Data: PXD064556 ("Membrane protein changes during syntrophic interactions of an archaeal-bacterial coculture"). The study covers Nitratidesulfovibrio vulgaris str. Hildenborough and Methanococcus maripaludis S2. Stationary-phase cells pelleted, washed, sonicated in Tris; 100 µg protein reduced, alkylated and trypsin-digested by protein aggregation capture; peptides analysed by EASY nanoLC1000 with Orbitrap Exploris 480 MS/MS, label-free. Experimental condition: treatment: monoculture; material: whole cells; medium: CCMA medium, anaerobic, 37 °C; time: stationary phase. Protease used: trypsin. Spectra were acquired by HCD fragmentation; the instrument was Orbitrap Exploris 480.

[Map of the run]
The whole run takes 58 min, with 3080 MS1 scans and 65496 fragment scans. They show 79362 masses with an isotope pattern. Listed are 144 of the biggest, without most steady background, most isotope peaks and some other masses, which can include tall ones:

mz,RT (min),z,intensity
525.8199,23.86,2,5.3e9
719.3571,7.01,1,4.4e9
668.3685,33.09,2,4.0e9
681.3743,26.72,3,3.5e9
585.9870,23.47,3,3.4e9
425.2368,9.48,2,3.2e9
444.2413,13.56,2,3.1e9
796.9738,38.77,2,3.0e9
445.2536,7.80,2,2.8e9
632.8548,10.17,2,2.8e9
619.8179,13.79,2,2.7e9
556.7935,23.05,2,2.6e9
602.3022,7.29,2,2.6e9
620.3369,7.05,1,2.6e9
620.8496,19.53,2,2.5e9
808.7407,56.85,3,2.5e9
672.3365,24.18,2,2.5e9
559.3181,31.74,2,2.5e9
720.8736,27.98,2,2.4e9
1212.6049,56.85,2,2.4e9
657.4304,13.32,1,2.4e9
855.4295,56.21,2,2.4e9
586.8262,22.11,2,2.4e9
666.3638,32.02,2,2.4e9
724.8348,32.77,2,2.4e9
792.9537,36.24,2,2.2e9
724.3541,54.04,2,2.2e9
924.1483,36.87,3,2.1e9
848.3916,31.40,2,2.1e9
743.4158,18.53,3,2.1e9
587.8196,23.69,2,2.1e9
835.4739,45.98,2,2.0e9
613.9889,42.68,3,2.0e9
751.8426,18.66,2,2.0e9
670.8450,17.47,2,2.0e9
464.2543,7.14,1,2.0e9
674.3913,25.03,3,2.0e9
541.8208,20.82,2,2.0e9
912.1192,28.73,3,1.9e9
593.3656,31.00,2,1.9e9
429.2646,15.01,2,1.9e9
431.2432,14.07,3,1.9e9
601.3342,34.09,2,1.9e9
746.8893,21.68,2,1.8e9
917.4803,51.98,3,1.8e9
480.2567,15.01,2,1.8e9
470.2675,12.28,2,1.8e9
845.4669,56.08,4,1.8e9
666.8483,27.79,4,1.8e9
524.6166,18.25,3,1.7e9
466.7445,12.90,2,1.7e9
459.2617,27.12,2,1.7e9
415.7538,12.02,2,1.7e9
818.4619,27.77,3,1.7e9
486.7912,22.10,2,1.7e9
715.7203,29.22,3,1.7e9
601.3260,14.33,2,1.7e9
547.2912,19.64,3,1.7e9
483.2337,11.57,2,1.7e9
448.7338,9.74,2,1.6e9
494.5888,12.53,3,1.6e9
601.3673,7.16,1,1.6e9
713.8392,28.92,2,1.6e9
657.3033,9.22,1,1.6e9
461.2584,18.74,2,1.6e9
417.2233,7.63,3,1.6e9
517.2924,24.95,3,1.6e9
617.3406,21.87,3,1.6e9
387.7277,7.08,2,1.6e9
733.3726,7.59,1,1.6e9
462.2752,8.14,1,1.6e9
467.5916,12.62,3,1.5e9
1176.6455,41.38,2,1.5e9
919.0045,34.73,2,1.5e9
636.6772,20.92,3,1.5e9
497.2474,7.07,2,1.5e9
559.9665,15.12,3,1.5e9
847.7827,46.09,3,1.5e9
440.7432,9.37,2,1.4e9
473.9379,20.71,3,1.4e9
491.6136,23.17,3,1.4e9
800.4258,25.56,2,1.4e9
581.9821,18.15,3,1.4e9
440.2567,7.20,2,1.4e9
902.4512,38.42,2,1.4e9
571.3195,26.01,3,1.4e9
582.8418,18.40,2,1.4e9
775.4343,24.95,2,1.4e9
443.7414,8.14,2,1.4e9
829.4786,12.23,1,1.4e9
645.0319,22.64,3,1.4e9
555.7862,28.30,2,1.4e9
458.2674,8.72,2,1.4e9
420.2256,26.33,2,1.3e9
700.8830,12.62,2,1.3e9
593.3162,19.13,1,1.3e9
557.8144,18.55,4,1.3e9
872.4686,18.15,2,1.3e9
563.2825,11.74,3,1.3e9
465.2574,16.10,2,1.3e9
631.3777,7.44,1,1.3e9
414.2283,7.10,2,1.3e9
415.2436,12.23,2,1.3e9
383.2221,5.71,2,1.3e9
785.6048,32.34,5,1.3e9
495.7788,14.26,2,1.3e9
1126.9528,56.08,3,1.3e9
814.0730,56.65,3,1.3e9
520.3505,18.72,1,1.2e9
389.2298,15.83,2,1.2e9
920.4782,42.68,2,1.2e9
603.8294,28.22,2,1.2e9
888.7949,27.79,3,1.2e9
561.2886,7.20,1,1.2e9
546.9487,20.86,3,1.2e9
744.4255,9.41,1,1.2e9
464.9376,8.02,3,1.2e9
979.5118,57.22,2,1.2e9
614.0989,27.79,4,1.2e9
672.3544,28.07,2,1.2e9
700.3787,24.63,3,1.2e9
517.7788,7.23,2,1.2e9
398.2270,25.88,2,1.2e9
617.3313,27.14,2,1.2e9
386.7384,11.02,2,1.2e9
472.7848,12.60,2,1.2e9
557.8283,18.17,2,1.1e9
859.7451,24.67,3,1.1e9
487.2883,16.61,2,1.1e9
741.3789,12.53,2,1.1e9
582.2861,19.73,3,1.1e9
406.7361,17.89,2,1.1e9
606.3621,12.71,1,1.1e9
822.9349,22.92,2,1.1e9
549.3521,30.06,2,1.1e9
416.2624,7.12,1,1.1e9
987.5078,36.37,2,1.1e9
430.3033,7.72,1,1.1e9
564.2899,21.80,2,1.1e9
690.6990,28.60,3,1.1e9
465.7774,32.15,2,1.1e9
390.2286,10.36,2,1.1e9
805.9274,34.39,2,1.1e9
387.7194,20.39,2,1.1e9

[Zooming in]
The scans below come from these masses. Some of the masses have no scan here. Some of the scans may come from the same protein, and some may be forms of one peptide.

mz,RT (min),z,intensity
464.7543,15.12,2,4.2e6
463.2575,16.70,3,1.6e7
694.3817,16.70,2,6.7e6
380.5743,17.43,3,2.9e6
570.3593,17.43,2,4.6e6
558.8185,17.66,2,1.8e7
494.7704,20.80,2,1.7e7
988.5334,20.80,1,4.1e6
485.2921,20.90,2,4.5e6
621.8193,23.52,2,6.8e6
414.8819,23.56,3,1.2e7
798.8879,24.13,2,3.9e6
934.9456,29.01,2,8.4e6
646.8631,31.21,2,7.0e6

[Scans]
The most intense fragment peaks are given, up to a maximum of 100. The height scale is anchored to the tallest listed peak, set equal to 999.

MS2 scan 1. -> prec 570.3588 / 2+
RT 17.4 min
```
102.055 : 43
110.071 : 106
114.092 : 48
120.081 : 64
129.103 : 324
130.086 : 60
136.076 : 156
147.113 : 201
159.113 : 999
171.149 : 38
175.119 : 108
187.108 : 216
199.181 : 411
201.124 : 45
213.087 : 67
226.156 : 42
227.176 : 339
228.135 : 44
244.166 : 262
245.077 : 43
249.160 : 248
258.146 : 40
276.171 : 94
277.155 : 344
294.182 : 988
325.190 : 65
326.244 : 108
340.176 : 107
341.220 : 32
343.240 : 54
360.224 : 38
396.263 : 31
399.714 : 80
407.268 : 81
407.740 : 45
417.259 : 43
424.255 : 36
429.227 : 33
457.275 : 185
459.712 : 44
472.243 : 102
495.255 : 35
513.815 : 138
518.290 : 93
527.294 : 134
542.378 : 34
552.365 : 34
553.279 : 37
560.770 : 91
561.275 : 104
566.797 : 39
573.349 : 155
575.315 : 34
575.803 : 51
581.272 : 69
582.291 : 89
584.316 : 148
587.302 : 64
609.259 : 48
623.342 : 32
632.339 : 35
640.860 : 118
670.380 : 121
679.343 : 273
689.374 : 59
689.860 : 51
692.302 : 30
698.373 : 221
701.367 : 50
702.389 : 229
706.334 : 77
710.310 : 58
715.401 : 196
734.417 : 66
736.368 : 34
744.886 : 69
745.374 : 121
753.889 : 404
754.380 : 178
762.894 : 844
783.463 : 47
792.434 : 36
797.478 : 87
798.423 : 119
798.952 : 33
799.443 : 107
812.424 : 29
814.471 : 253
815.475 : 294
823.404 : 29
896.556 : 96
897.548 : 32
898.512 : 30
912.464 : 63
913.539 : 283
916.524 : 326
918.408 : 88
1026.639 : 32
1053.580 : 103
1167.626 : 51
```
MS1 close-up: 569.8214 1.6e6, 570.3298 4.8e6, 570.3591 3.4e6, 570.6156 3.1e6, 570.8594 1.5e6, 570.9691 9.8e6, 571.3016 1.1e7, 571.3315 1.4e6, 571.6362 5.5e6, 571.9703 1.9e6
ID: LLVVKEDVPK
Conf.: 99%
Also possible: none close
Labelled peaks: 147.113 is y1 | 244.166 is y2 | 343.240 is y3 | 587.302 is y5 | 715.401 is y6 | 814.471 is y7 | 407.740 is y7++ | 913.539 is y8 | 457.275 is y8++ | 513.815 is y9++ | 227.176 is b2 | 326.244 is b3 | 797.478 is b7 | 896.556 is b8 | 129.103 is y1-H2O | 130.086 is y1-NH3 | 226.156 is y2-H2O | 698.373 is y6-NH3 | 199.181 is a2 | 472.243 is int(VKED) | 102.055 is immonium E

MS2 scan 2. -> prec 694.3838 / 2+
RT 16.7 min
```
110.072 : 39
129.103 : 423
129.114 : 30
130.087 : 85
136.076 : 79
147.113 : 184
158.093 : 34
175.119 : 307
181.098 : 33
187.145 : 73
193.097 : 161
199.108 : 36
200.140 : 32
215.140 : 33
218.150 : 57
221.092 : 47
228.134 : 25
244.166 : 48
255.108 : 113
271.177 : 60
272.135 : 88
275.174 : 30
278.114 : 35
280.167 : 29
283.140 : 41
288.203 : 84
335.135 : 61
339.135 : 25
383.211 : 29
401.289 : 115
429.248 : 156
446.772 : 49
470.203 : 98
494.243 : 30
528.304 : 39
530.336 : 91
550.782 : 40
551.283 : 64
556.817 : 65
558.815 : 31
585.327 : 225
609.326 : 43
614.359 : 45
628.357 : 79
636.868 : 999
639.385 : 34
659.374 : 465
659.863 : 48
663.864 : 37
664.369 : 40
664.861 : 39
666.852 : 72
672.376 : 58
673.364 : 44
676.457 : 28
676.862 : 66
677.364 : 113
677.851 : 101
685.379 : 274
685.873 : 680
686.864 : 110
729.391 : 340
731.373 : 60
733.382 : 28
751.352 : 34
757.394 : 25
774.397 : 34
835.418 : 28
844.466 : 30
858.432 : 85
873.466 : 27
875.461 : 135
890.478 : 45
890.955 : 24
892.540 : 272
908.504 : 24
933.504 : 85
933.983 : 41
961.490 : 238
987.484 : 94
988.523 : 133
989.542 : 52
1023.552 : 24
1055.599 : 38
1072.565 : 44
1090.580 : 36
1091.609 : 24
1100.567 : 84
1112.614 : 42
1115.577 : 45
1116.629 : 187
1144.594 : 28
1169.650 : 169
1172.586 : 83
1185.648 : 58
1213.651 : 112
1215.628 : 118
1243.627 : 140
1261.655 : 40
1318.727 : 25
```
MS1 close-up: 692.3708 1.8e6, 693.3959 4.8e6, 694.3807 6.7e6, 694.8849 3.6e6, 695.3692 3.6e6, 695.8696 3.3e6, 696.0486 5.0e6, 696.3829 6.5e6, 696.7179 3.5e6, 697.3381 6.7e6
ID: DRKLTDEELIR
Conf.: 99%
Also possible: none close
Labelled peaks: 175.119 is y1 | 288.203 is y2 | 401.289 is y3 | 530.336 is y4 | 659.374 is y5 | 774.397 is y6 | 875.461 is y7 | 988.523 is y8 | 1116.629 is y9 | 558.815 is y9++ | 636.868 is y10++ | 272.135 is b2 | 614.359 is b5 | 729.391 is b6 | 858.432 is b7 | 987.484 is b8 | 494.243 is b8++ | 1100.567 is b9 | 550.782 is b9++ | 1213.651 is b10 | 158.093 is y1-NH3 | 271.177 is y2-NH3 | 628.357 is y10-NH3++ | 255.108 is b2-NH3 | 383.211 is b3-NH3 | 1072.565 is a9 | 1185.648 is a10 | 685.379 is p-H2O++ | 685.873 is p-NH3++ | 187.145 is int(LT-CO) | 215.140 is int(LT) | 129.114 is immonium R

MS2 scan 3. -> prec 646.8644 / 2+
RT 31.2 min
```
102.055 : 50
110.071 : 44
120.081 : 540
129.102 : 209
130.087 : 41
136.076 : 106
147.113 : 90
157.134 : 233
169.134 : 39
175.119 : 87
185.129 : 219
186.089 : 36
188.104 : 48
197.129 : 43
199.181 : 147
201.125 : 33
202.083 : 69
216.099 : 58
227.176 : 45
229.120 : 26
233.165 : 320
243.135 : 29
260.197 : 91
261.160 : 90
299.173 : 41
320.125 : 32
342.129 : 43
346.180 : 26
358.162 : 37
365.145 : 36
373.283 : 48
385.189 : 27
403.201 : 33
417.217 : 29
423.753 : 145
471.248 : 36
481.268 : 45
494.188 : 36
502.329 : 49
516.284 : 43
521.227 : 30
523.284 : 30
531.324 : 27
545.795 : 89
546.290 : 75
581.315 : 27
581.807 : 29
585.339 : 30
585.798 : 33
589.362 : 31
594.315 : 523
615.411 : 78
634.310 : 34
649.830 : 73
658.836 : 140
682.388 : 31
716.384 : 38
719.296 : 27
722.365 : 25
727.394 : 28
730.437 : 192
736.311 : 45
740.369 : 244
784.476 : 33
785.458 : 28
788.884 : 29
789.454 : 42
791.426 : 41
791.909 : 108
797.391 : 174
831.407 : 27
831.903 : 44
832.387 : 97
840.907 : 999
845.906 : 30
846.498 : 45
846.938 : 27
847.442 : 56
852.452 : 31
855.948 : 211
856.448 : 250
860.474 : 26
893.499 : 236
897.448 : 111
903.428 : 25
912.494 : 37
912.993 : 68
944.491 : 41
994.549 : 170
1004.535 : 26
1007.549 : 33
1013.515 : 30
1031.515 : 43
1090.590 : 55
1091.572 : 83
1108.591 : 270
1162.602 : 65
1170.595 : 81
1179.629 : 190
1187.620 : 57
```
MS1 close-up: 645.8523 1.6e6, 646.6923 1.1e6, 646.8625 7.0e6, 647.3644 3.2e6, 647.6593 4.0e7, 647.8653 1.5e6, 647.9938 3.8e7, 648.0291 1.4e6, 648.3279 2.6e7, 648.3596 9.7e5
ID: IANTYDLEILK
Conf.: 99%
Also possible: none close
Labelled peaks: 147.113 is y1 | 260.197 is y2 | 373.283 is y3 | 502.329 is y4 | 615.411 is y5 | 730.437 is y6 | 893.499 is y7 | 994.549 is y8 | 1108.591 is y9 | 1179.629 is y10 | 185.129 is b2 | 299.173 is b3 | 129.102 is y1-H2O | 130.087 is y1-NH3 | 1090.590 is y9-H2O | 1091.572 is y9-NH3 | 545.795 is y9-H2O++ | 546.290 is y9-NH3++ | 1162.602 is y10-NH3 | 581.315 is y10-H2O++ | 581.807 is y10-NH3++ | 157.134 is a2 | 358.162 is int(DLE) | 471.248 is int(DLEI) | 494.188 is int(NTYD) | 521.227 is int(YDLE) | 102.055 is immonium E | 136.076 is immonium Y

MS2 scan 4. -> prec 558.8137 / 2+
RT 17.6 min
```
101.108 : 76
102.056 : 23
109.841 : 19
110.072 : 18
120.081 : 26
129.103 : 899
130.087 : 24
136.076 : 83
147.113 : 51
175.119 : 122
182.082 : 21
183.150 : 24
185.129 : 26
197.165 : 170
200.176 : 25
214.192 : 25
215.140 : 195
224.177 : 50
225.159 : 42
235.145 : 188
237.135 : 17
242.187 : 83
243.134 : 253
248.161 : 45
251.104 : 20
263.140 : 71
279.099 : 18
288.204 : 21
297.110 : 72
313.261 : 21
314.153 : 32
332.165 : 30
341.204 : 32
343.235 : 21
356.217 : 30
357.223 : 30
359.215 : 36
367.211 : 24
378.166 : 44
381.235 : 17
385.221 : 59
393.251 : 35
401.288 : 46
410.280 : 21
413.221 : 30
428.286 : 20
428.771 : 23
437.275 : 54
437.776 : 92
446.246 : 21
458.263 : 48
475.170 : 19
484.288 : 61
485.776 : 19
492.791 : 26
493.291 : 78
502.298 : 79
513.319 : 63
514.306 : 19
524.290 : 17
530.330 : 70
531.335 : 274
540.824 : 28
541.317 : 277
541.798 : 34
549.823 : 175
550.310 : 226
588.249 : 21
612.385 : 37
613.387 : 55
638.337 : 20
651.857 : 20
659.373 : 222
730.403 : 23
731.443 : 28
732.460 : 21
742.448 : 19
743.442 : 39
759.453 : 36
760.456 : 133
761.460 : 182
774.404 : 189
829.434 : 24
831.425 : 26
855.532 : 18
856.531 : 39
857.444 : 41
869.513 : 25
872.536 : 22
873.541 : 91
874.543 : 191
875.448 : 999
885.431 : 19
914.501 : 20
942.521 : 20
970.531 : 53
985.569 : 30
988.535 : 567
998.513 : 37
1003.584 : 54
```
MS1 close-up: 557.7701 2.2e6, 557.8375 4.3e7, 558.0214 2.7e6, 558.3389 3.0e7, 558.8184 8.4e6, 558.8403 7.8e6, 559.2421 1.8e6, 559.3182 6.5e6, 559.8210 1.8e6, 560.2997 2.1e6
Relative to scan 2, this peptide measures about 271.14 Da lighter. Recurring here: scan 2's y1, y2, y3, y4, y5, y6, y7 and y8. Shifted by that mass: scan 2's b6 to 458.263 (b4 here), b9 to 829.434 (b7 here), b10 to 942.521 (b8 here).
ID: KLTDEELIR
Conf.: 90%
Also possible: none close
Labelled peaks: 175.119 is y1 | 288.204 is y2 | 401.288 is y3 | 530.330 is y4 | 659.373 is y5 | 774.404 is y6 | 875.448 is y7 | 988.535 is y8 | 242.187 is b2 | 343.235 is b3 | 458.263 is b4 | 829.434 is b7 | 942.521 is b8 | 857.444 is y7-H2O | 970.531 is y8-H2O | 224.177 is b2-H2O | 225.159 is b2-NH3 | 101.108 is a1 | 214.192 is a2 | 550.310 is p-NH3++ | 356.217 is int(ELI) | 475.170 is int(TDEE) | 102.056 is immonium E

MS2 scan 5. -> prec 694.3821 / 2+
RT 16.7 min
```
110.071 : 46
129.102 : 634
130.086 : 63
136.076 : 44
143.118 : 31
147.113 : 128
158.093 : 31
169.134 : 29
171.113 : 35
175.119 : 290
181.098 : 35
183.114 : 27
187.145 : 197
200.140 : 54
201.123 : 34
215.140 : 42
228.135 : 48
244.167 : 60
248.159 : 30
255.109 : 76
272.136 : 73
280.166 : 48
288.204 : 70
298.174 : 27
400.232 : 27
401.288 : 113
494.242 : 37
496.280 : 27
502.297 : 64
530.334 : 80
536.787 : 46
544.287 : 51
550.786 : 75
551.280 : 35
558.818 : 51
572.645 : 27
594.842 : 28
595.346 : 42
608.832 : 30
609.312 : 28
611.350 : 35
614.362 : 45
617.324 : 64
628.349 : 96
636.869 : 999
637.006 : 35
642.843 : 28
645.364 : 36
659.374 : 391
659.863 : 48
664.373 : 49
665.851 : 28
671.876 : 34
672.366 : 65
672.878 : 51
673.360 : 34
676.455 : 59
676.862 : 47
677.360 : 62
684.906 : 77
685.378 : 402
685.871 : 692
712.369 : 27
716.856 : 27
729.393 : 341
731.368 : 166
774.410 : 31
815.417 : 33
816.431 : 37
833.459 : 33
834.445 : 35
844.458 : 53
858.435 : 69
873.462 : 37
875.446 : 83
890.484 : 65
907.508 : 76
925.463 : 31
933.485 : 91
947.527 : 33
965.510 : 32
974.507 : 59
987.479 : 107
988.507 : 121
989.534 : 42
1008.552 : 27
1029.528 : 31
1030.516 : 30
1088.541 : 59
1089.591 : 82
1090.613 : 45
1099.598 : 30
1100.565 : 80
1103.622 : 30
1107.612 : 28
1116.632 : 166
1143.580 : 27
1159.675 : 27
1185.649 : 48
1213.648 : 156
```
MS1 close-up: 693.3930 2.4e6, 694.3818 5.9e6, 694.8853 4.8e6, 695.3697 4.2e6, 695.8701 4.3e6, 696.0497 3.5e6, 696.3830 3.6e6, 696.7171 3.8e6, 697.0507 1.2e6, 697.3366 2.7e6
Same precursor as scan 2 and at about the same time. Recurring here: scan 2's y3, y4, y5, y6, y7, y9, y9++ and y10++.
ID: DRKLTDEELIR
Conf.: 99%
Also possible: none close
Labelled peaks: 175.119 is y1 | 288.204 is y2 | 401.288 is y3 | 530.334 is y4 | 659.374 is y5 | 774.410 is y6 | 875.446 is y7 | 1116.632 is y9 | 558.818 is y9++ | 636.869 is y10++ | 272.136 is b2 | 400.232 is b3 | 614.362 is b5 | 729.393 is b6 | 858.435 is b7 | 987.479 is b8 | 494.242 is b8++ | 1100.565 is b9 | 550.786 is b9++ | 1213.648 is b10 | 158.093 is y1-NH3 | 1099.598 is y9-NH3 | 255.109 is b2-NH3 | 712.369 is b6-NH3 | 1185.649 is a10 | 685.378 is p-H2O++ | 685.871 is p-NH3++ | 187.145 is int(LT-CO) | 215.140 is int(LT)

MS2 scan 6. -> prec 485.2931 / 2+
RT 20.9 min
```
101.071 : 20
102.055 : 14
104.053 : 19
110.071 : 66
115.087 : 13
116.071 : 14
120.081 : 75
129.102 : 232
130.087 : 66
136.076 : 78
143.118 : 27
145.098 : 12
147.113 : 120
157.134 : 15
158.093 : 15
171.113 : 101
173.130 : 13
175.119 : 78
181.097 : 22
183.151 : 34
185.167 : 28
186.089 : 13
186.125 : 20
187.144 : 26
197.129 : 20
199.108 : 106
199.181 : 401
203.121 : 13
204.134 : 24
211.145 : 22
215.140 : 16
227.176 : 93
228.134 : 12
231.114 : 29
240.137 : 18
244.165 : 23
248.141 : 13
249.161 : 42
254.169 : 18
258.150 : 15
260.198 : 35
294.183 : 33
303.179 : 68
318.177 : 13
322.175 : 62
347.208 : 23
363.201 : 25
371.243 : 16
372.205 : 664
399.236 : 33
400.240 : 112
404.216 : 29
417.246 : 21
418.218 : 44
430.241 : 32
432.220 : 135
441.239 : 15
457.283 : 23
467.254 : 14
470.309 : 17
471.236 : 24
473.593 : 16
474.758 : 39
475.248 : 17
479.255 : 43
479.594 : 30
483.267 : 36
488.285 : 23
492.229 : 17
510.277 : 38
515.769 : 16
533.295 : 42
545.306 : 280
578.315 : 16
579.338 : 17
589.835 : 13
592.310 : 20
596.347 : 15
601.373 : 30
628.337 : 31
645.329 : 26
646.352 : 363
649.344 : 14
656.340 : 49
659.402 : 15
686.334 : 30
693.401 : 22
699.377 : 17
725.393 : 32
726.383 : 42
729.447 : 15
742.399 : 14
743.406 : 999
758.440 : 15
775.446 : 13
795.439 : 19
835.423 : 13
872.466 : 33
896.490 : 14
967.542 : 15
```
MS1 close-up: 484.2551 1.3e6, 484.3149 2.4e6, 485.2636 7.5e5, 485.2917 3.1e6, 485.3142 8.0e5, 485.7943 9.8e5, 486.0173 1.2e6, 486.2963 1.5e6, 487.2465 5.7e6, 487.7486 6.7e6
ID: IIPTIEGAR
Conf.: 99%
Also possible: none close
Labelled peaks: 175.119 is y1 | 303.179 is y3 | 432.220 is y4 | 545.306 is y5 | 646.352 is y6 | 743.406 is y7 | 372.205 is y7++ | 227.176 is b2 | 158.093 is y1-NH3 | 628.337 is y6-H2O | 725.393 is y7-H2O | 726.383 is y7-NH3 | 363.201 is y7-H2O++ | 199.181 is a2 | 171.113 is int(PT-CO) | 181.097 is int(PT-H2O) | 183.151 is int(IP-CO) | 187.144 is int(TI-CO) | 197.129 is int(TI-H2O) | 199.108 is int(PT) | 211.145 is int(IP) | 215.140 is int(TI) | 102.055 is immonium E

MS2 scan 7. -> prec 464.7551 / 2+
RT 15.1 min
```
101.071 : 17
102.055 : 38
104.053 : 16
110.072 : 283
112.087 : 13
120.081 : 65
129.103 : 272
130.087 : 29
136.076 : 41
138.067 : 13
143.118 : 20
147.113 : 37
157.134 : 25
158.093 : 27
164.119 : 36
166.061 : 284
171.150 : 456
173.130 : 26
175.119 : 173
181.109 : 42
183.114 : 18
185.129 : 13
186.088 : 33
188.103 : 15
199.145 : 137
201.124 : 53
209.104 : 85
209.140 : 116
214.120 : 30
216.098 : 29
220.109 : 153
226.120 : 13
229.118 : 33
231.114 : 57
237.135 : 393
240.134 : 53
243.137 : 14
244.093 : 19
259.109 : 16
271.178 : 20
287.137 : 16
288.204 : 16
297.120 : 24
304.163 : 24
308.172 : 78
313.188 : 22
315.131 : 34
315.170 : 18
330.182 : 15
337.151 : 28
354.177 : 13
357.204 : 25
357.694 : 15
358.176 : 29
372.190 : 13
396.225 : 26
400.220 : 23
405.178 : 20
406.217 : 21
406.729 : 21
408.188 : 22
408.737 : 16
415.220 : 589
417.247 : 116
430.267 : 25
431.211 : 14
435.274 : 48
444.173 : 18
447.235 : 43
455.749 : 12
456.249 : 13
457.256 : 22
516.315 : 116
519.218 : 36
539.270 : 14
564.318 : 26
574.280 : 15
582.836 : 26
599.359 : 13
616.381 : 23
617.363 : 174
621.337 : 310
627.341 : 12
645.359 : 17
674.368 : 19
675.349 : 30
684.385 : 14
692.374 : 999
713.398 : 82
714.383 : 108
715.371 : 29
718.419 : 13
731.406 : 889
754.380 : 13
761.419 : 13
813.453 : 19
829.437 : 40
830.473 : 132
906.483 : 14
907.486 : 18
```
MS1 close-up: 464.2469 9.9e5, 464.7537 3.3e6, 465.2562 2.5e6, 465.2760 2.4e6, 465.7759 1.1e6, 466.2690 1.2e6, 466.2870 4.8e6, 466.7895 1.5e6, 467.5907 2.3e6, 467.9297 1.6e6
ID: VHAGEFLR
Conf.: 99%
Also possible: none close
Labelled peaks: 175.119 is y1 | 288.204 is y2 | 435.274 is y3 | 564.318 is y4 | 621.337 is y5 | 692.374 is y6 | 829.437 is y7 | 415.220 is y7++ | 237.135 is b2 | 308.172 is b3 | 754.380 is b7 | 158.093 is y1-NH3 | 271.178 is y2-NH3 | 674.368 is y6-H2O | 675.349 is y6-NH3 | 406.217 is y7-H2O++ | 209.140 is a2 | 455.749 is p-H2O++ | 181.109 is int(HA-CO) | 209.104 is int(HA) | 405.178 is int(AGEF) | 102.055 is immonium E | 110.072 is immonium H | 112.087 is immonium R-NH3 | 120.081 is immonium F | 456.249 is p-H2O++ isotope
Probable co-eluting peptide: VVNTVLER [z=2] - 199.145 is b2 | 304.163 is y2 | 313.188 is b3 | 417.247 is y3 | 516.315 is y4 | 617.363 is y5 | 731.406 is y6 | 830.473 is y7

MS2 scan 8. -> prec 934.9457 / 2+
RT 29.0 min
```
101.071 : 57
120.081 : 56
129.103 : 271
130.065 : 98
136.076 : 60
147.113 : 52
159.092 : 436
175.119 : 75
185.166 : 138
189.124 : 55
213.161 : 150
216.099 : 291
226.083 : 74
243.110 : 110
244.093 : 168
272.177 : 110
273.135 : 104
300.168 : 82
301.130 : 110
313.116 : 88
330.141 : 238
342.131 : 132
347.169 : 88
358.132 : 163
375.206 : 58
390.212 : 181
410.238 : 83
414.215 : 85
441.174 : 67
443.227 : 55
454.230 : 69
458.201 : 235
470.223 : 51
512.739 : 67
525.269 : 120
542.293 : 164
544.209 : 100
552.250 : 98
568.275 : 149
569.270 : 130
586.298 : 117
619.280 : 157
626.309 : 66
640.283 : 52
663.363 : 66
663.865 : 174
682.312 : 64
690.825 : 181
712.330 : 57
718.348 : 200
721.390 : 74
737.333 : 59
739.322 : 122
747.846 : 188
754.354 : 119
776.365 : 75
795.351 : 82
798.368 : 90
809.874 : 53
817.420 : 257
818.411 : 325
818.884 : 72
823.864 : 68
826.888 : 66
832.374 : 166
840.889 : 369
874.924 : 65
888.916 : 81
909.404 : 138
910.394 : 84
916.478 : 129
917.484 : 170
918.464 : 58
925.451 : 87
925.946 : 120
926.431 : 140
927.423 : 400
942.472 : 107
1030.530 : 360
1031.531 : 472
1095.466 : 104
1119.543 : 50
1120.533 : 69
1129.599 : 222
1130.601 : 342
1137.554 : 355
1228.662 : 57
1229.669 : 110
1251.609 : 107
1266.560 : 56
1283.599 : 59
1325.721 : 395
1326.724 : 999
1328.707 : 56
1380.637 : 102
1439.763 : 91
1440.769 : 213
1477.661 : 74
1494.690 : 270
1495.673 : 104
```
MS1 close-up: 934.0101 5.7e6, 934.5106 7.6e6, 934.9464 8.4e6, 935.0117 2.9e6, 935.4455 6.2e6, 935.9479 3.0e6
ID: TNNQKPDEPINENWLG
Conf.: 99%
Also possible: none close
Labelled peaks: 189.124 is y2 | 375.206 is y3 | 942.472 is y8 | 1283.599 is y11 | 216.099 is b2 | 330.141 is b3 | 458.201 is b4 | 586.298 is b5 | 798.368 is b7 | 927.423 is b8 | 512.739 is b9++ | 1137.554 is b10 | 1251.609 is b11 | 626.309 is b11++ | 1380.637 is b12 | 690.825 is b12++ | 1494.690 is b13 | 747.846 is b13++ | 840.889 is b14++ | 925.451 is y8-NH3 | 1266.560 is y11-NH3 | 818.884 is y14-NH3++ | 313.116 is b3-NH3 | 441.174 is b4-NH3 | 568.275 is b5-H2O | 909.404 is b8-H2O | 910.394 is b8-NH3 | 1119.543 is b10-H2O | 1120.533 is b10-NH3 | 682.312 is b12-NH3++ | 1477.661 is b13-NH3 | 739.322 is b13-NH3++ | 832.374 is b14-NH3++ | 888.916 is b15-NH3++ | 925.946 is p-H2O++ | 926.431 is p-NH3++ | 342.131 is int(PDE) | 414.215 is int(NWL) | 454.230 is int(EPIN) | 470.223 is int(KPDE) | 754.354 is int(PINENW) | 101.071 is immonium Q | 159.092 is immonium W
Probable co-eluting peptide: IVSQNPVVNVVVNDGSAR [z=2] - 175.119 is y1 | 213.161 is b2 | 390.212 is y4 | 542.293 is b5 | 619.280 is y6 | 718.348 is y7 | 817.420 is y8 | 1030.530 is y10 | 1129.599 is y11 | 1228.662 is y12 | 1325.721 is y13 | 1439.763 is y14

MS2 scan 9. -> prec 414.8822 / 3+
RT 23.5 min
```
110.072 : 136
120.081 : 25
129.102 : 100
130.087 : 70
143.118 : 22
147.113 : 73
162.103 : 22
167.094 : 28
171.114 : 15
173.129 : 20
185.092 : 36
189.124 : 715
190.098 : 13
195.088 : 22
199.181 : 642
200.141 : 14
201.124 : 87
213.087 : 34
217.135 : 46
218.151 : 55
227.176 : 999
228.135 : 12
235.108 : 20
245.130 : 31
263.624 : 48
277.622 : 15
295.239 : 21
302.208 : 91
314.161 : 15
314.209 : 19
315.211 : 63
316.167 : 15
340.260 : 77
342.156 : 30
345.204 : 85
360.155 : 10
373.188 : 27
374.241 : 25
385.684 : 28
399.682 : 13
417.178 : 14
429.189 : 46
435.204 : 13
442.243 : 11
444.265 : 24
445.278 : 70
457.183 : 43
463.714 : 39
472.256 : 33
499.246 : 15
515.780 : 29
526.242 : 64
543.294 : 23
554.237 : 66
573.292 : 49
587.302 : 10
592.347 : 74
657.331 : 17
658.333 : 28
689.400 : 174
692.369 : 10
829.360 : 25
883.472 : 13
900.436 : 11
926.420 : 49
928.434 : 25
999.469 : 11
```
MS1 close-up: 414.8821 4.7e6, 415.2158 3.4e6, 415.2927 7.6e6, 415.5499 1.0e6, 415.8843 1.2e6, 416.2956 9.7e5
ID: PDFGHPFAGVAK
Conf.: 99%
Also possible: none close
Labelled peaks: 147.113 is y1 | 218.151 is y2 | 374.241 is y4 | 445.278 is y5 | 592.347 is y6 | 689.400 is y7 | 345.204 is y7++ | 883.472 is y9 | 442.243 is y9++ | 515.780 is y10++ | 573.292 is y11++ | 213.087 is b2 | 360.155 is b3 | 417.178 is b4 | 554.237 is b5 | 277.622 is b5++ | 399.682 is b7++ | 435.204 is b8++ | 926.420 is b9 | 463.714 is b9++ | 129.102 is y1-H2O | 130.087 is y1-NH3 | 200.141 is y2-H2O | 201.124 is y2-NH3 | 185.092 is a2 | 526.242 is a5 | 228.135 is int(AGV) | 316.167 is int(PFA) | 342.156 is int(FGH) | 373.188 is int(PFAG) | 457.183 is int(DFGH) | 472.256 is int(PFAGV) | 543.294 is int(PFAGVA) | 110.072 is immonium H | 120.081 is immonium F

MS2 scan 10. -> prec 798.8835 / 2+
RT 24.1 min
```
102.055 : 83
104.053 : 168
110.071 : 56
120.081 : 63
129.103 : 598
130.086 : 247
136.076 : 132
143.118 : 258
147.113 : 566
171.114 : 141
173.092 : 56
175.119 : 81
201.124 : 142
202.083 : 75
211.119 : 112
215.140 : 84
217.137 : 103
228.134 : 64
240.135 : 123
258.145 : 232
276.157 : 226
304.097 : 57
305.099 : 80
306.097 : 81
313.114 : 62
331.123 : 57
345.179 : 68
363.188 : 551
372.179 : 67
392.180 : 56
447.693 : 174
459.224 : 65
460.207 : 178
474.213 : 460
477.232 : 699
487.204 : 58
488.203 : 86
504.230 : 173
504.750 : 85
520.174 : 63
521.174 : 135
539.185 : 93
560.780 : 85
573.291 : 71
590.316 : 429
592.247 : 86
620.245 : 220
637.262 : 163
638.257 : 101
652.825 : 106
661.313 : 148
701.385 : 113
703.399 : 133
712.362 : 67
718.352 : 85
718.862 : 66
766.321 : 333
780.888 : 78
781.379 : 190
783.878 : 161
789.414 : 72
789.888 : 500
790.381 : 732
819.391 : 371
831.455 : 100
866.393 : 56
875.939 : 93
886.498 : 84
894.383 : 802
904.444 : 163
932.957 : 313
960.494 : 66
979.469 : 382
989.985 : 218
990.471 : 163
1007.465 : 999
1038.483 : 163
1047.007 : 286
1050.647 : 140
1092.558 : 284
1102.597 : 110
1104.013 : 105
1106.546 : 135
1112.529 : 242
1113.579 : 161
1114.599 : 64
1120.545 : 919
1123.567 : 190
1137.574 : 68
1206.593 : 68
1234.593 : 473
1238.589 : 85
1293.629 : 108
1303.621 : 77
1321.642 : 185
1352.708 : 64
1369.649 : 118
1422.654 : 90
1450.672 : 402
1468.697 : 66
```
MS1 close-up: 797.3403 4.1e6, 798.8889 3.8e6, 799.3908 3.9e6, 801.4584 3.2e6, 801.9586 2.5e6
ID: ARMDYEQIINSEK
Conf.: 90%
Also possible: none close
Labelled peaks: 147.113 is y1 | 276.157 is y2 | 363.188 is y3 | 477.232 is y4 | 590.316 is y5 | 703.399 is y6 | 831.455 is y7 | 960.494 is y8 | 1123.567 is y9 | 1238.589 is y10 | 1369.649 is y11 | 474.213 is b4 | 766.321 is b6 | 894.383 is b7 | 447.693 is b7++ | 1007.465 is b8 | 504.230 is b8++ | 1120.545 is b9 | 560.780 is b9++ | 1234.593 is b10 | 661.313 is b11++ | 1450.672 is b12 | 129.103 is y1-H2O | 130.086 is y1-NH3 | 258.145 is y2-H2O | 345.179 is y3-H2O | 459.224 is y4-H2O | 460.207 is y4-NH3 | 573.291 is y5-NH3 | 1106.546 is y9-NH3 | 211.119 is b2-NH3 | 620.245 is b5-NH3 | 1303.621 is b11-H2O | 979.469 is a8 | 1092.558 is a9 | 1206.593 is a10 | 789.888 is p-H2O++ | 790.381 is p-NH3++ | 202.083 is int(NS) | 228.134 is int(IN) | 313.114 is int(NSE-H2O) | 331.123 is int(NSE) | 539.185 is int(MDYE) | 102.055 is immonium E | 104.053 is immonium M | 136.076 is immonium Y

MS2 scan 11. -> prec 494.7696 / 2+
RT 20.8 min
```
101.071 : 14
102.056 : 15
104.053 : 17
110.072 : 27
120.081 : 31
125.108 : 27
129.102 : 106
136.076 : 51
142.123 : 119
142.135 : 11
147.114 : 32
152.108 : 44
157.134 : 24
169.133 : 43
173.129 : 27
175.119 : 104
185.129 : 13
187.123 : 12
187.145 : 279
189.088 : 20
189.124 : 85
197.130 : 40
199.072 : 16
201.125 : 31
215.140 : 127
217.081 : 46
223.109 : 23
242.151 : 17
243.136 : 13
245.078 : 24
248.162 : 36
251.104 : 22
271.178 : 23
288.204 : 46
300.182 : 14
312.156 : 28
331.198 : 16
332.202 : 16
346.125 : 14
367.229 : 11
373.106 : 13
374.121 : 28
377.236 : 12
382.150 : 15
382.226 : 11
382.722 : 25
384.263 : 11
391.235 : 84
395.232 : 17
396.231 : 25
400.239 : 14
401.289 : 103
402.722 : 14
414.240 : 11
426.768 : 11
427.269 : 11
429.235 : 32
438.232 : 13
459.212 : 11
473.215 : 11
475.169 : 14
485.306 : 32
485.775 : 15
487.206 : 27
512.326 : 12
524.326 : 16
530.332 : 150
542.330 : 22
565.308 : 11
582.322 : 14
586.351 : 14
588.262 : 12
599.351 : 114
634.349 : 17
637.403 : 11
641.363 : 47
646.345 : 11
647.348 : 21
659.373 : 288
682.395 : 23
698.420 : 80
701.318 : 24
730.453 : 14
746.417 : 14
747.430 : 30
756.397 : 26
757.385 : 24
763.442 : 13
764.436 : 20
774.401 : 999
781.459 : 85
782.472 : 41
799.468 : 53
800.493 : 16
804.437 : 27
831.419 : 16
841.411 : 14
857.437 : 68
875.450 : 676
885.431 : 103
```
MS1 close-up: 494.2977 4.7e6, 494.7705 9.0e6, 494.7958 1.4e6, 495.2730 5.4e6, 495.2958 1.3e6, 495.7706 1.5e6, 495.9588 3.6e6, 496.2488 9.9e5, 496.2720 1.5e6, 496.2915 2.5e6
Against scan 4, this peptide measures about 128.09 Da lighter. Shared peaks include that scan's y1, y2, y3, y4, y5, y6 and y7.
ID: LTDEELIR
Conf.: 99%
Also possible: none close
Labelled peaks: 175.119 is y1 | 288.204 is y2 | 401.289 is y3 | 530.332 is y4 | 659.373 is y5 | 774.401 is y6 | 875.450 is y7 | 438.232 is y7++ | 215.140 is b2 | 459.212 is b4 | 271.178 is y2-NH3 | 384.263 is y3-NH3 | 512.326 is y4-H2O | 641.363 is y5-H2O | 756.397 is y6-H2O | 857.437 is y7-H2O | 197.130 is b2-H2O | 312.156 is b3-H2O | 187.145 is a2 | 189.088 is int(TD-CO) | 199.072 is int(TD-H2O) | 217.081 is int(TD) | 243.136 is int(EL) | 245.078 is int(DE) | 346.125 is int(TDE) | 374.121 is int(DEE) | 475.169 is int(TDEE) | 487.206 is int(DEEL) | 102.056 is immonium E

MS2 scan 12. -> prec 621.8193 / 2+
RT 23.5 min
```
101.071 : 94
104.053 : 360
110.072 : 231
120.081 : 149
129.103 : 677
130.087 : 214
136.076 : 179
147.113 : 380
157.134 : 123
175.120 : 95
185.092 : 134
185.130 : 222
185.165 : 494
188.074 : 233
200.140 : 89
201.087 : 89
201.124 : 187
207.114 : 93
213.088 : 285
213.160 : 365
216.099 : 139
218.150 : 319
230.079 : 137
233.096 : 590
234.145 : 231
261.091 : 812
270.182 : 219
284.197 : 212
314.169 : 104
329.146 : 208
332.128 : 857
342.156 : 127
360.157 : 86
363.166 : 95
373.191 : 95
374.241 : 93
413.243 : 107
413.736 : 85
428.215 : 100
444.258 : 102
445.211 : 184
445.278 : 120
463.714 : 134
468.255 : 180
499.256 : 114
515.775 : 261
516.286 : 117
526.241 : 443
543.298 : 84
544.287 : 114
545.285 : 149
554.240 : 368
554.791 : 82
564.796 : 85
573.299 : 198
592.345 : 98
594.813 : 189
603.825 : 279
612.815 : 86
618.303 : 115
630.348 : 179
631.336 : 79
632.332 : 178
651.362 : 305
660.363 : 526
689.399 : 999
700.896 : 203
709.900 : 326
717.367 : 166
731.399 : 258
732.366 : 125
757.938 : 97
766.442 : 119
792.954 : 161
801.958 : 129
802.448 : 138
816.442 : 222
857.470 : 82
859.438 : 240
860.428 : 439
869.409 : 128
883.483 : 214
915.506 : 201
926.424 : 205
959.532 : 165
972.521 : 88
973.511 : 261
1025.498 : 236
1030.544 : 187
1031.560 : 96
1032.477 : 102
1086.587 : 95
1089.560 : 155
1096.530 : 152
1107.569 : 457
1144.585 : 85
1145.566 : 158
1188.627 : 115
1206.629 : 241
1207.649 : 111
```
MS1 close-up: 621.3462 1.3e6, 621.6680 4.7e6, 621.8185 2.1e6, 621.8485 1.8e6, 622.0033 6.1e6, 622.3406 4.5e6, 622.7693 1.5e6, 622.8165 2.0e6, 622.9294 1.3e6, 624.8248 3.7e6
The same neutral mass as scan 9, at another charge and at about the same time. Shared peaks include scan 9's y2, y4, y5, y6, y7, y9, y10++ and y11++.
ID: PDFGHPFAGVAK
Conf.: 99%
Also possible: none close
Labelled peaks: 147.113 is y1 | 218.150 is y2 | 374.241 is y4 | 445.278 is y5 | 592.345 is y6 | 689.399 is y7 | 413.736 is y8++ | 883.483 is y9 | 1030.544 is y10 | 515.775 is y10++ | 1145.566 is y11 | 573.299 is y11++ | 213.088 is b2 | 360.157 is b3 | 554.240 is b5 | 869.409 is b8 | 926.424 is b9 | 463.714 is b9++ | 1025.498 is b10 | 1096.530 is b11 | 129.103 is y1-H2O | 130.087 is y1-NH3 | 200.140 is y2-H2O | 201.124 is y2-NH3 | 185.092 is a2 | 526.241 is a5 | 612.815 is p-H2O++ | 342.156 is int(FGH) | 373.191 is int(PFAG) | 543.298 is int(PFAGVA) | 110.072 is immonium H | 120.081 is immonium F

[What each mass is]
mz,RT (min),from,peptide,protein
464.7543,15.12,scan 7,VHAGEFLR,Rubrerythrin diiron-binding domain-containing protein (Q6LWU6)
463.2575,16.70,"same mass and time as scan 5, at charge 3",DRKLTDEELIR,Rubrerythrin diiron-binding domain-containing protein (Q6LWU6)
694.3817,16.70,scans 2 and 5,DRKLTDEELIR,Rubrerythrin diiron-binding domain-containing protein (Q6LWU6)
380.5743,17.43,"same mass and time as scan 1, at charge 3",LLVVKEDVPK,Phosphoadenosine phosphosulfate sulfotransferase putative (Q6LYP7)
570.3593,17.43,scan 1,LLVVKEDVPK,Phosphoadenosine phosphosulfate sulfotransferase putative (Q6LYP7)
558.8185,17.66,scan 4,KLTDEELIR,Rubrerythrin diiron-binding domain-containing protein (Q6LWU6)
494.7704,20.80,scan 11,LTDEELIR,Rubrerythrin diiron-binding domain-containing protein (Q6LWU6)
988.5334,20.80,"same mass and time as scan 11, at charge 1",LTDEELIR,Rubrerythrin diiron-binding domain-containing protein (Q6LWU6)
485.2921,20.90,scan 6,IIPTIEGAR,Phosphoadenosine phosphosulfate sulfotransferase putative (Q6LYP7)
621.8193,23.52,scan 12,PDFGHPFAGVAK,Rubrerythrin diiron-binding domain-containing protein (Q6LWU6)
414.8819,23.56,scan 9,PDFGHPFAGVAK,Rubrerythrin diiron-binding domain-containing protein (Q6LWU6)
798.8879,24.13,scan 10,ARMDYEQIINSEK,Phosphoadenosine phosphosulfate sulfotransferase putative (Q6LYP7)
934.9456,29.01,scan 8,TNNQKPDEPINENWLG,Phosphoadenosine phosphosulfate sulfotransferase putative (Q6LYP7)
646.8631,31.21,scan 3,IANTYDLEILK,Phosphoadenosine phosphosulfate sulfotransferase putative (Q6LYP7)

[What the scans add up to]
- Scans 1, 3, 6, 8 and 10: 5 peptides of Phosphoadenosine phosphosulfate sulfotransferase putative (MMP0941, Q6LYP7). These scans cover residues 109-117, 128-137, 188-200, 312-322 and 488-503 of its 503 residues.
- Scans 2, 4, 5, 7, 9, 11 and 12: 5 peptides of Rubrerythrin diiron-binding domain-containing protein (MMP1608, Q6LWU6). These scans cover residues 2-24 and 65-72 of its 102 residues.